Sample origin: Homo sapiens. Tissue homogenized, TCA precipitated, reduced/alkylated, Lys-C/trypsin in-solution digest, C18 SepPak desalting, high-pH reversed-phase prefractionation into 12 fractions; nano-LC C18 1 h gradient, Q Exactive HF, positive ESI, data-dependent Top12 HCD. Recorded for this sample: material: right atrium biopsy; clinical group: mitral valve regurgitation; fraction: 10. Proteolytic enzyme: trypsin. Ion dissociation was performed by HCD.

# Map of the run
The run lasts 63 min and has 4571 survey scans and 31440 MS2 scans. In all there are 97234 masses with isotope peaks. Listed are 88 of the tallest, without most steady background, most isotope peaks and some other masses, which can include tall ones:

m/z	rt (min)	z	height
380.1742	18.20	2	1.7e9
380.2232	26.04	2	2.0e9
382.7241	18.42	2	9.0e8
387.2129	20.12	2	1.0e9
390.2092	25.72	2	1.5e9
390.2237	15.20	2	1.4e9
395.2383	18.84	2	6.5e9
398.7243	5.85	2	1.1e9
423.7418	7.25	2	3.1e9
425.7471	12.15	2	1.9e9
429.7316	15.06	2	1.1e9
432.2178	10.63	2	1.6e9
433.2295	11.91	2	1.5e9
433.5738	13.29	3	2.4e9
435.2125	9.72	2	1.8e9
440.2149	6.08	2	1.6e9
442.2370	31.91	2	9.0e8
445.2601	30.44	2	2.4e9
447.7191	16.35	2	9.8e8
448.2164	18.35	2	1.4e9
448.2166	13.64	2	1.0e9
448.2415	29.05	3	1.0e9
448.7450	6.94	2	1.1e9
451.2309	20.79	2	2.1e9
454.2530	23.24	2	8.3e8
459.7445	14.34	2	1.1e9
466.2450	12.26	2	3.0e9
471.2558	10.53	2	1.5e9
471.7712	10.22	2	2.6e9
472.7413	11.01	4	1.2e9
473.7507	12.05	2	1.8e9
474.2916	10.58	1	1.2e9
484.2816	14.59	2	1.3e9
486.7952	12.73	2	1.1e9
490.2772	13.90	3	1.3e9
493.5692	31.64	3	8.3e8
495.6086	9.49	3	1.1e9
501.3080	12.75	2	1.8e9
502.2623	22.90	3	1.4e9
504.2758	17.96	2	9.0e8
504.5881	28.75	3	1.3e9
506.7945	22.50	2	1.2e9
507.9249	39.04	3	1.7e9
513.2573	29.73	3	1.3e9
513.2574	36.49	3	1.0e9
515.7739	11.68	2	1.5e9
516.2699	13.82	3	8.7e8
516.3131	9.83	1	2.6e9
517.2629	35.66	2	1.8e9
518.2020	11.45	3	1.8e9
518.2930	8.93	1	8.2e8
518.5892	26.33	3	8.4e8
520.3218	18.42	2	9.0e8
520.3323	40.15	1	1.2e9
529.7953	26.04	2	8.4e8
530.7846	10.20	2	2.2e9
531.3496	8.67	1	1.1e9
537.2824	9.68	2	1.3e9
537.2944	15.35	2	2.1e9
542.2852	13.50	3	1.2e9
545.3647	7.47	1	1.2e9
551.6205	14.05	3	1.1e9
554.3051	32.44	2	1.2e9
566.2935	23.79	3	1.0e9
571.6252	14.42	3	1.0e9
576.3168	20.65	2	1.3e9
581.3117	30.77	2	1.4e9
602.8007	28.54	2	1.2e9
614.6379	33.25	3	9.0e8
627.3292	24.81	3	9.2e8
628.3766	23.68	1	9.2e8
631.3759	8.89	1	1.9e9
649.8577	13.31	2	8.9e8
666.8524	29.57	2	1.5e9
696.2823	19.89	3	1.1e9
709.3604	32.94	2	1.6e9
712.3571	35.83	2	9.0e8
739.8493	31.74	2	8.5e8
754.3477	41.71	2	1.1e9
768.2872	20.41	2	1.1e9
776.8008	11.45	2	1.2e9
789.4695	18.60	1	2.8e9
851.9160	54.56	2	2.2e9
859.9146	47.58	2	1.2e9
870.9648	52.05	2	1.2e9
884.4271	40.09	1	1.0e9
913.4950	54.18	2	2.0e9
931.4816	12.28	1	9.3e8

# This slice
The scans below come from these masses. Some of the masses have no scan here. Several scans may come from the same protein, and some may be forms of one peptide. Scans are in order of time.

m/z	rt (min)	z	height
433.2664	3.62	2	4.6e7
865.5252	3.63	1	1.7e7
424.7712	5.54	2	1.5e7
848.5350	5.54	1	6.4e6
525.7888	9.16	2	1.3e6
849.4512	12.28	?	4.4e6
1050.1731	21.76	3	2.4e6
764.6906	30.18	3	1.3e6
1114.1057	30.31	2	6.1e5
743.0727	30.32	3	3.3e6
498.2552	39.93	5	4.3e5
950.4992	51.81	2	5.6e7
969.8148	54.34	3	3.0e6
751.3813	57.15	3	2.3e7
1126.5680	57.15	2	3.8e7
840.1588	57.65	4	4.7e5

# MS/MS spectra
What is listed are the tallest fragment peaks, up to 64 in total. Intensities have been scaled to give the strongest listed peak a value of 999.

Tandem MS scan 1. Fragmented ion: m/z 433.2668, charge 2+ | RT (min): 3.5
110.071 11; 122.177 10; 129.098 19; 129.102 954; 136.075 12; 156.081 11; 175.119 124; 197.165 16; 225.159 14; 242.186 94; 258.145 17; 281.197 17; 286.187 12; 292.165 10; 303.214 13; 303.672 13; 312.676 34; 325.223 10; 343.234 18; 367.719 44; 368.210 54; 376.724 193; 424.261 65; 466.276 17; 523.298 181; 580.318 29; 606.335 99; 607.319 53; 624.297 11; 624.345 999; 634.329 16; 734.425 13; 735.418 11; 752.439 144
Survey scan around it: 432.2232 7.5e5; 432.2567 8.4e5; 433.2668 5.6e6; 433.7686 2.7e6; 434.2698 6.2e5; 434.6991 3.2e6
Proposed peptides:
* IKTGYKR 0.99
Annotated peaks: y5 at 624.35, y6^2+ at 376.72, y4 at 523.30, y6 at 752.44, y1 at 175.12, y5-18 at 606.34, b2 at 242.19, prec-18^2+ at 424.26, y6-17^2+ at 368.21, y5-17 at 607.32, y6-18^2+ at 367.72, y5^2+ at 312.68, b3 at 343.23, y3 at 466.28, b2-17 at 225.16, y5-18^2+ at 303.67, y6-18 at 734.43, y2 at 303.21, imm. Y at 136.08, y2-17 at 286.19, y6-17 at 735.42, int YK at 292.17, b3-18 at 325.22

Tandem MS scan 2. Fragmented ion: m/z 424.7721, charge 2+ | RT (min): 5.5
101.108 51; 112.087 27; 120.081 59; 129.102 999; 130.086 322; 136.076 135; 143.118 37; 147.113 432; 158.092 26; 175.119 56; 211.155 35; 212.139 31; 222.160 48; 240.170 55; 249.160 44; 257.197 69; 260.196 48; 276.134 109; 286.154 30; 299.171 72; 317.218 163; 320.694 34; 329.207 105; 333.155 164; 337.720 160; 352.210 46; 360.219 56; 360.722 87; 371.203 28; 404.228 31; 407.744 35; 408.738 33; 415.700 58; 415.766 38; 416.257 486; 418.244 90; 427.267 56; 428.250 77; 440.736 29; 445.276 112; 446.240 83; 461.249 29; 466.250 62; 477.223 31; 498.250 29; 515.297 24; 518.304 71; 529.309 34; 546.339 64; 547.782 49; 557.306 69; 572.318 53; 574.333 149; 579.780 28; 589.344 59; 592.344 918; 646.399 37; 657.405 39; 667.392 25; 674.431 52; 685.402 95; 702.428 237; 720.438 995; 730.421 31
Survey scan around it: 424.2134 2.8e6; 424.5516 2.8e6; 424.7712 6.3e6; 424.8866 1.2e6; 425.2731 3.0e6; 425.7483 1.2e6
Proposed peptides:
* KKFQGIK 0.99
Annotated peaks: y1-18 at 129.10, y6 at 720.44, y5 at 592.34, prec-17^2+ at 416.26, y1 at 147.11, y1-17 at 130.09, b6 at 702.43, int FQG at 333.16, y3 at 317.22, y4 at 445.28, int FQ at 276.13, b6-17 at 685.40, y6^2+ at 360.72, int FQGI at 446.24, y4-17 at 428.25, int QGI at 299.17, b2 at 257.20, b5 at 589.34, imm. F at 120.08, y4-18 at 427.27, b2-17 at 240.17, b5-17 at 572.32, a6 at 674.43, a1 at 101.11, y2 at 260.20, y6-17^2+ at 352.21, prec-18^2+ at 415.77, int KFQ at 404.23, int KFQG at 461.25, b4-17 at 515.30

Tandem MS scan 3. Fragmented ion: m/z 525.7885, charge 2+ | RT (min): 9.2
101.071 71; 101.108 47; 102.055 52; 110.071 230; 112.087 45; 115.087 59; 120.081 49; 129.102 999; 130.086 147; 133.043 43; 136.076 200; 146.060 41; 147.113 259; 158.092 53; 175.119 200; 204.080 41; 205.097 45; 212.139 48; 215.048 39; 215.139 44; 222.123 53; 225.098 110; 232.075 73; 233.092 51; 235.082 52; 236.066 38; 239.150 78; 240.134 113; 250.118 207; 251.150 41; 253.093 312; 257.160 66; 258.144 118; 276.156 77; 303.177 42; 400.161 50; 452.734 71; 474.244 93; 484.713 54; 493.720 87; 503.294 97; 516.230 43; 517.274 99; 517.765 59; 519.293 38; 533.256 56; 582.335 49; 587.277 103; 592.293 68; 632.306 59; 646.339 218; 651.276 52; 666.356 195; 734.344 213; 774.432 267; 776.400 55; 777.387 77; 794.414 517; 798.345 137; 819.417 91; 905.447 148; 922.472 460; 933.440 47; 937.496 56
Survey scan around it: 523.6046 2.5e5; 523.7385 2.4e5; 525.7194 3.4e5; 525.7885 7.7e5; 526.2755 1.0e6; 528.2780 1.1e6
Proposed peptides:
* KQQYSIQR 0.99
Annotated peaks: y6 at 794.41, y7 at 922.47, imm. Y at 136.08, y1 at 175.12, y5 at 666.36, y7-17 at 905.45, b2-17 at 240.13, prec-17^2+ at 517.27, y4 at 503.29, b2-18 at 239.15, y6-17 at 777.39, imm. Q at 101.07, y7-18^2+ at 452.73, b2 at 257.16, y6-18 at 776.40, y1-17 at 158.09, a1 at 101.11, imm. R-17 at 112.09, y2 at 303.18
Likely also present: NYKLQEEK (2+), giving y1 at 147.11, y2 at 276.16, b4 at 519.29, y4 at 533.26, y5 at 646.34, y6 at 774.43, y7 at 937.50

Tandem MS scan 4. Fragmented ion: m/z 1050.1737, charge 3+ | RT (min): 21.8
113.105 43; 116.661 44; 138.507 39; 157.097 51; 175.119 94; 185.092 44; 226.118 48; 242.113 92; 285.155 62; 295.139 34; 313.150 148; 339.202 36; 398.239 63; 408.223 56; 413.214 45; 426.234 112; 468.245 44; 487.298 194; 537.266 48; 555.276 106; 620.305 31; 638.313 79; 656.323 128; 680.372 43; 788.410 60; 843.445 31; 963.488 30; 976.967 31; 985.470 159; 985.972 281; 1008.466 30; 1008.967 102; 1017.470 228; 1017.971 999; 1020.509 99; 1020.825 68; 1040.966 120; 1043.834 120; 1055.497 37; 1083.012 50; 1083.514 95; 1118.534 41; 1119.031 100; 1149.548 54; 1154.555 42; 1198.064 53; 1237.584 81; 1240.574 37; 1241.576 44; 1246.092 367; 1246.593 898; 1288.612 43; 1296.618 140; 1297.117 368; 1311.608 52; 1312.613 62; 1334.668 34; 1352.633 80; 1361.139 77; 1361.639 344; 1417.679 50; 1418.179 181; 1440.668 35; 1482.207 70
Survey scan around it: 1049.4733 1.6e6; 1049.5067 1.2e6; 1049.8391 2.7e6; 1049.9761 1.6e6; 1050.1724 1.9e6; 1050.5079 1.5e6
Proposed peptides:
* SPGALETPSAAGSQGNTASQGKEGPYSEPSKR as its M+2 isotope 0.90
Annotated peaks: y25^2+ isotope at 1246.59, y26^2+ isotope at 1297.12, y25^2+ at 1246.09, y27^2+ isotope at 1361.64, y4 at 487.30, y28^2+ isotope at 1418.18, b4 at 313.15, y26^2+ at 1296.62, b7 at 656.32, prec-17^3+ at 1043.83, b5 at 426.23, b6 at 555.28, y22^2+ isotope at 1119.03, y9 at 1020.51, b24-18^2+ at 1083.51, y1 at 175.12, b3 at 242.11, y27-17^2+ at 1352.63, b7-18 at 638.31, y27^2+ at 1361.14, a5 at 398.24, b15 isotope at 1312.61, a4 at 285.16, b5-18 at 408.22, y10 at 1149.55, b15 at 1311.61, a2 at 157.10, y28^2+ at 1417.68, y21^2+ at 1083.01, int PGA at 226.12, b6-18 at 537.27, b2 at 185.09, int PGALE at 468.25, y22^2+ at 1118.53, int PGAL at 339.20, y12 at 1334.67, b4-18 at 295.14, y8 at 963.49

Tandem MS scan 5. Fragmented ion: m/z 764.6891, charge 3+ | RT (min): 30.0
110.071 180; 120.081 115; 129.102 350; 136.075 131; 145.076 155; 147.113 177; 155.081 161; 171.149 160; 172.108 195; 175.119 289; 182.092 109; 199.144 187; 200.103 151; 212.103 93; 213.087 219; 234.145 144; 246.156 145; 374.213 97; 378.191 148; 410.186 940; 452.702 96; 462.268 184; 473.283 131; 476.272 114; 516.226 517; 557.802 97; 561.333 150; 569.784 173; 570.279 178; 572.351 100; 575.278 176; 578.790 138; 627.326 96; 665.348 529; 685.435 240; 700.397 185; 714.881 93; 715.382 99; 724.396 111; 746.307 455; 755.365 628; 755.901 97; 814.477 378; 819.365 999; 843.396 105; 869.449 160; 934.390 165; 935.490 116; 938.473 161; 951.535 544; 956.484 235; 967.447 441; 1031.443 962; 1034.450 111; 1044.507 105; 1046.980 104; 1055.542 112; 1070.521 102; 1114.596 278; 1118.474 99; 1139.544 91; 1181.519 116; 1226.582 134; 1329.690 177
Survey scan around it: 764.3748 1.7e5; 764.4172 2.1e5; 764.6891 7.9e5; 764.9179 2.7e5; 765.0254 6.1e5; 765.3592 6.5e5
Proposed peptides:
* QAPPHIELSNSSPDPM(+15.99)AEAER 0.90
Annotated peaks: y7 at 819.37, y9 at 1031.44, y7^2+ at 410.19, y7-64 at 755.37, y9^2+ at 516.23, y9-64 at 967.45, y1 at 175.12, b9-17 at 956.48, a2 at 172.11, imm. H at 110.07, y5 at 575.28, y8 at 934.39, b8-17 at 869.45, b2 at 200.10, b7-18^2+ at 378.19, b11-18^2+ at 578.79, b2-18 at 182.09, y19^2+ at 1046.98, b10-17 at 1070.52, y10 at 1118.47, b6-17 at 627.33

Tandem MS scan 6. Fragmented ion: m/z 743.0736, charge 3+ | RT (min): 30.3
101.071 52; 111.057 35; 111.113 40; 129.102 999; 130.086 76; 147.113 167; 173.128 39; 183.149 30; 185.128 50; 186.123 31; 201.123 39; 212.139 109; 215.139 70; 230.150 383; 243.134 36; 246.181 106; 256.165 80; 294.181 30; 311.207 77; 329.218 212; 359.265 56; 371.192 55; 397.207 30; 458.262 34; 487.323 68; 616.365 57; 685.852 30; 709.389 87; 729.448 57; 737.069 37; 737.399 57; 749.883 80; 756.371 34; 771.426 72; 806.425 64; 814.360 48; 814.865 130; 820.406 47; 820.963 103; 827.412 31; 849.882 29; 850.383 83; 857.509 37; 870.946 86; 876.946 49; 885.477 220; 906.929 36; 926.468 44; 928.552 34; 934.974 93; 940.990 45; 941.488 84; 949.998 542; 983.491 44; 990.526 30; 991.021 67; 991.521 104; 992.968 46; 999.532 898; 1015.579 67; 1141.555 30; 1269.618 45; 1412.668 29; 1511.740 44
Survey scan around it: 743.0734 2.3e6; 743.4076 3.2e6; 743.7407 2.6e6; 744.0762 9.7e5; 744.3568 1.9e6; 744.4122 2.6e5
Proposed peptides:
* TKVEEVNRQQSAQLEQLVK 0.99
Annotated peaks: y1-18 at 129.10, y17^2+ at 999.53, y16^2+ at 950.00, b2 at 230.15, y15^2+ at 885.48, b3 at 329.22, y1 at 147.11, b2-18 at 212.14, y2 at 246.18, b17^2+ at 991.52, y14^2+ at 820.96, b16^2+ at 934.97, y18^3+ at 709.39, b15^2+ at 870.95, y16-17^2+ at 941.49, b13^2+ at 749.88, b3-18 at 311.21, y1-17 at 130.09, y13^2+ at 771.43, int LE-28 at 215.14, y4 at 487.32, y9 at 1015.58, y17-17^2+ at 991.02, b14^2+ at 806.43, y6 at 729.45, y5 at 616.37, prec-17^3+ at 737.40, y3 at 359.27, int QLE at 371.19, imm. Q at 101.07, y16-18^2+ at 940.99, b16-17^2+ at 926.47, prec-18^3+ at 737.07, y7 at 857.51, int LE at 243.13, b4 at 458.26, y8 at 928.55, b12^2+ at 685.85, y17-18^2+ at 990.53

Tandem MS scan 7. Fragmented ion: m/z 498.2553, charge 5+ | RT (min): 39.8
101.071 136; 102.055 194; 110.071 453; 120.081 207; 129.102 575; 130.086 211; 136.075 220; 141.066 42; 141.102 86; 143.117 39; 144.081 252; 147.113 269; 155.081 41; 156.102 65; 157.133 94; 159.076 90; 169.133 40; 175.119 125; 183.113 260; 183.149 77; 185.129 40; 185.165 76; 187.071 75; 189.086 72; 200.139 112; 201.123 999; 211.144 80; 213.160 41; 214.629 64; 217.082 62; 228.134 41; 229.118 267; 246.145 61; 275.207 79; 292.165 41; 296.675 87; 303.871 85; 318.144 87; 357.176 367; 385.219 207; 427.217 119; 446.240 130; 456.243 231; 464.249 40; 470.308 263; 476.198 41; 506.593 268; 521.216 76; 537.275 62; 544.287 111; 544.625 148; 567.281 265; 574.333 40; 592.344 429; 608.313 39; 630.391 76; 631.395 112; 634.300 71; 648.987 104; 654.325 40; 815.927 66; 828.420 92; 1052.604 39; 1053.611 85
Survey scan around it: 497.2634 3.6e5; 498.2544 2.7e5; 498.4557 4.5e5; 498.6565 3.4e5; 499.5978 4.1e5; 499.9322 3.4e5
Proposed peptides:
* DIQVASNEILRDPC(+57.02)FHPGYKK 0.99
Annotated peaks: a2 at 201.12, y1-18 at 129.10, imm. H at 110.07, y5 at 592.34, b3 at 357.18, y1 at 147.11, y12^3+ at 506.59, b2 at 229.12, y9^2+ at 567.28, b4 at 456.24, imm. Y at 136.08, y1-17 at 130.09, imm. F at 120.08, int LRD at 385.22, imm. E at 102.06, y13^3+ isotope at 544.63, imm. Q at 101.07, int PGYK at 446.24, int QV-28 at 200.14, y13^3+ at 544.29, int AS at 159.08, int PGY at 318.14, y5^2+ at 296.68, y2 at 275.21, y13^2+ at 815.93, int AS-18 at 141.07, int YK at 292.17, int PG at 155.08, int QV at 228.13, y16^3+ at 654.33

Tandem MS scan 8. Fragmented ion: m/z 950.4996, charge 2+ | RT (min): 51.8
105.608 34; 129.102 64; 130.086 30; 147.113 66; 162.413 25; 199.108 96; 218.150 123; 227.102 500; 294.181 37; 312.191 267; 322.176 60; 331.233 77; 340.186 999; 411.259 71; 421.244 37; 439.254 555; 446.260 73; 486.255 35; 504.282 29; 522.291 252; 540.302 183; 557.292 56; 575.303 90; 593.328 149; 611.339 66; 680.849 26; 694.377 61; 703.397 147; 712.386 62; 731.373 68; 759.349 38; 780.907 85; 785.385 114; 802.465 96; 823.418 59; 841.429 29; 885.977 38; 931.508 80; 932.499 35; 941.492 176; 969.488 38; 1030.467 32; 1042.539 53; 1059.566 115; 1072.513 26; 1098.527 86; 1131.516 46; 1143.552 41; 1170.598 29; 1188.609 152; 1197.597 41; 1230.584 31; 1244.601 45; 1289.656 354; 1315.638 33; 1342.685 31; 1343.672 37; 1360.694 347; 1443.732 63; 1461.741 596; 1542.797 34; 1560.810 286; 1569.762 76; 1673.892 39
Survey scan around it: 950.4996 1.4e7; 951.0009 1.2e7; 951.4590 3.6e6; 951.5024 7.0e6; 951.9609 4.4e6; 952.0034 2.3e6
Proposed peptides:
* EDLKLP(+15.99)EGELGKEIEGK 0.70
Annotated peaks: prec-18^2+ at 941.49, y11 at 1188.61, y6 at 703.40, y10 at 1059.57, y5 at 575.30, y4 at 446.26, y1 at 147.11, y1-18 at 129.10, b6 at 712.39, b6-18 at 694.38, b7-18 at 823.42, y5-18 at 557.29, y10-17 at 1042.54, b11 at 1197.60, y16^2+ at 885.98, b4 at 486.26, y1-17 at 130.09, b7 at 841.43, y11-18 at 1170.60

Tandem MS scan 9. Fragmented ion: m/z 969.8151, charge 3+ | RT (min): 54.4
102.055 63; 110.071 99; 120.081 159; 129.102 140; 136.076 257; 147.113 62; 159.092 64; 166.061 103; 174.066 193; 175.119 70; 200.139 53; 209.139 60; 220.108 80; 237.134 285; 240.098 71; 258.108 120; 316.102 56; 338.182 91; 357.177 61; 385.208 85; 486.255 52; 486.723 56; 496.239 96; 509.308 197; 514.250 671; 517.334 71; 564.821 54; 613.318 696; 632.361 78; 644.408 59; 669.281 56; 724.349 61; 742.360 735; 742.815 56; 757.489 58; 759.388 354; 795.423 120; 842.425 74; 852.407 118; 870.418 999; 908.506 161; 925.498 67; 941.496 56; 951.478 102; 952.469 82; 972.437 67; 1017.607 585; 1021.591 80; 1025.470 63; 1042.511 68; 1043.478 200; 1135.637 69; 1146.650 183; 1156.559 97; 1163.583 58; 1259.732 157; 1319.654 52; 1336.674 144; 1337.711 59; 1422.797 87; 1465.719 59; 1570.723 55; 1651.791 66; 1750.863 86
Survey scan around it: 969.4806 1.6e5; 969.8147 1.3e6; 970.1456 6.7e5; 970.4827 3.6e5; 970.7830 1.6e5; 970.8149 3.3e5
Proposed peptides:
* VHTVEDYQAIVDAEW(+15.99)NILYDKLEK 0.90
Annotated peaks: b2 at 237.13, imm. Y at 136.08, b9 at 1043.48, y7 at 908.51, y1-18 at 129.10, y6 at 795.42, imm. H at 110.07, b10 at 1156.56, b3 at 338.18, y8 at 1021.59, y5 at 632.36, y4 at 517.33, y9 at 1135.64, b8 at 972.44, imm. W at 159.09, b9-18 at 1025.47, imm. E at 102.06, y1 at 147.11, a2 at 209.14, y10 at 1337.71, b8^2+ at 486.72, b14 at 1570.72, int DKLE at 486.26

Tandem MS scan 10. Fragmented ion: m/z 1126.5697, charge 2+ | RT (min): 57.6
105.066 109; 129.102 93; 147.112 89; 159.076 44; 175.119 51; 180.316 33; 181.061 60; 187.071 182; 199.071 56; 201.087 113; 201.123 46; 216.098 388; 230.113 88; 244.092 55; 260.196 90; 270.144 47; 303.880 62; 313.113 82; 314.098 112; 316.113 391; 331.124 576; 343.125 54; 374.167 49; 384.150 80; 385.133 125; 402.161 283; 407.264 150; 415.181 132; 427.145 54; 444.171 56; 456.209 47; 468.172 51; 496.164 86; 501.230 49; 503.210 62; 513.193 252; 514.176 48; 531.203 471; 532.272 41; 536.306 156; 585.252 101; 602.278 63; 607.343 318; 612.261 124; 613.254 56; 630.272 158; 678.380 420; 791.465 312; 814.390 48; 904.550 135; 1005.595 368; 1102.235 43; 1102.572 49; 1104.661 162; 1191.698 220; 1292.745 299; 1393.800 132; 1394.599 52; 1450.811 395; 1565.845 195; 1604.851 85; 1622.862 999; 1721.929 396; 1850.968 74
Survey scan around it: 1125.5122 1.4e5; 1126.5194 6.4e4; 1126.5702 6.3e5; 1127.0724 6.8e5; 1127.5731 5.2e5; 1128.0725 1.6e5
Proposed peptides:
* SQDAEVGDGTTSVTLLAAEFLK 0.99
Annotated peaks: y16 at 1622.86, b3 at 331.12, b5 at 531.20, y6 at 678.38, y17 at 1721.93, y14 at 1450.81, int DAE at 316.11, b2 at 216.10, y9 at 1005.60, y5 at 607.34, y7 at 791.47, y12 at 1292.75, b4 at 402.16, b5-18 at 513.19, y11 at 1191.70, y15 at 1565.85, int DA at 187.07, y10 at 1104.66, b6 at 630.27, y4 at 536.31, y3 at 407.26, y8 at 904.55, int DAEV at 415.18, y13 at 1393.80, b4-17 at 385.13, b6-18 at 612.26, int AE at 201.09, b3-17 at 314.10, y1-18 at 129.10, y2 at 260.20, y1 at 147.11, y16-18 at 1604.85, b3-18 at 313.11, b4-18 at 384.15, y18 at 1850.97, a6 at 602.28, a5 at 503.21, int QDAE at 444.17, b2-17 at 199.07, int QD at 244.09, a4 at 374.17, b5-17 at 514.18, int VT at 201.12, int GT at 159.08

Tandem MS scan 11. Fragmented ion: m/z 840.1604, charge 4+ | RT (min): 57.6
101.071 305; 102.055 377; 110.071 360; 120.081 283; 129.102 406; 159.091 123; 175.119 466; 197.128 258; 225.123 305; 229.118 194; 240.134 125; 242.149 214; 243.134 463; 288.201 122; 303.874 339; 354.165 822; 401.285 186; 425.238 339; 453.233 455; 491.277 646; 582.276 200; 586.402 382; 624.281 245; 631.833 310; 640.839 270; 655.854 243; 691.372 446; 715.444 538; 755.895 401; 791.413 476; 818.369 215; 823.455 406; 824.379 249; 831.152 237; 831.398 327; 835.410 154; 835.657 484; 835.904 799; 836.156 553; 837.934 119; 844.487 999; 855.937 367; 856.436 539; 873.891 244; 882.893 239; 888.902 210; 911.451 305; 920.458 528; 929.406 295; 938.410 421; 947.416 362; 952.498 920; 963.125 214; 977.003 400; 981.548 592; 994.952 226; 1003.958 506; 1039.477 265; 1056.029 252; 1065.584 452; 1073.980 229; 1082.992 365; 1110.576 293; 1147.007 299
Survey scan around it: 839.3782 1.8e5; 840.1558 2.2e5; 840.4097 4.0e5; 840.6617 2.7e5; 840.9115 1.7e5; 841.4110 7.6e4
Proposed peptides:
* QVEQEKC(+47.98)ELQAALEEAEASLEHEEGKILR 0.40
* QVEQEKC(+47.98)EIQAALEEAEASLEHEEGKILR 0.40
Annotated peaks for the leading candidate: y7 at 844.49, prec-17^4+ at 835.90, y8^2+ at 491.28, y8 at 981.55, prec-17^4+ isotope at 836.16, y15^2+ isotope at 856.44, y6 at 715.44, y16^2+ at 920.46, prec-18^4+ at 835.66, y14^2+ at 791.41, y1 at 175.12, int EL at 243.13, y12^2+ at 691.37, y13^2+ at 755.90, y17^2+ at 977.00, y5 at 586.40, imm. E at 102.06, y15^2+ at 855.94, imm. H at 110.07, a1 at 101.07, y16-18^2+ at 911.45, int EL-18 at 225.12, y9 at 1110.58, b14^2+ at 824.38, y11^2+ at 655.85, int LQ at 242.15, b15^2+ at 888.90, int VE at 229.12, y3 at 401.29, y2 at 288.20

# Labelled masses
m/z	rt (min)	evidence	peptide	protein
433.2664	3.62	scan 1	IKTGYKR	VDAC1
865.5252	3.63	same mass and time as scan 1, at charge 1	IKTGYKR	VDAC1
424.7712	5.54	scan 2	KKFQGIK	DSTN
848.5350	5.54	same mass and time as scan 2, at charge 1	KKFQGIK	DSTN
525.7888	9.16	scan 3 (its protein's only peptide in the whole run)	KQQYSIQR	UBE3C (rests on one peptide)
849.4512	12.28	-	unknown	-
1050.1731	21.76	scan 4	SPGALETPSAAGSQGNTASQGKEGPYSEPSKR as its M+2 isotope	PALM2AKAP2
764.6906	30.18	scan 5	QAPPHIELSNSSPDPM(+15.99)AEAER	PALM2AKAP2
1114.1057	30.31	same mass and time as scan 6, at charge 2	TKVEEVNRQQSAQLEQLVK	FYCO1
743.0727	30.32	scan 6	TKVEEVNRQQSAQLEQLVK	FYCO1
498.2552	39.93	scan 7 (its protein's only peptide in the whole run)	DIQVASNEILRDPC(+57.02)FHPGYKK	ENTPD1 (rests on one peptide)
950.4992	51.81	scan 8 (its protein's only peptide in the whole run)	EDLKLP(+15.99)EGELGKEIEGK (uncertain)	EIF5A2, if the peptide is right (rests on one peptide)
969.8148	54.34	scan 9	VHTVEDYQAIVDAEW(+15.99)NILYDKLEK	CCT7
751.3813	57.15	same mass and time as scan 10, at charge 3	SQDAEVGDGTTSVTLLAAEFLK	CCT7
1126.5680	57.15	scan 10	SQDAEVGDGTTSVTLLAAEFLK	CCT7
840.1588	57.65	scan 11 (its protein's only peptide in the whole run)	QVEQEKC(+47.98)ELQAALEEAEASLEHEEGKILR (only a guess)	MYH2 (or a close relative), if the peptide is right (rests on one peptide)

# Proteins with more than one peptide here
- Scans 4 and 5: 2 peptides of PALM2-AKAP2 fusion protein (PALM2AKAP2, Q9Y2D5). These scans cover residues 341-361 and 624-655 of its 1103 residues.
- Scans 9 and 10: 2 peptides of T-complex protein 1 subunit eta (CCT7, Q99832). These scans cover residues 85-106 and 257-280 of its 543 residues.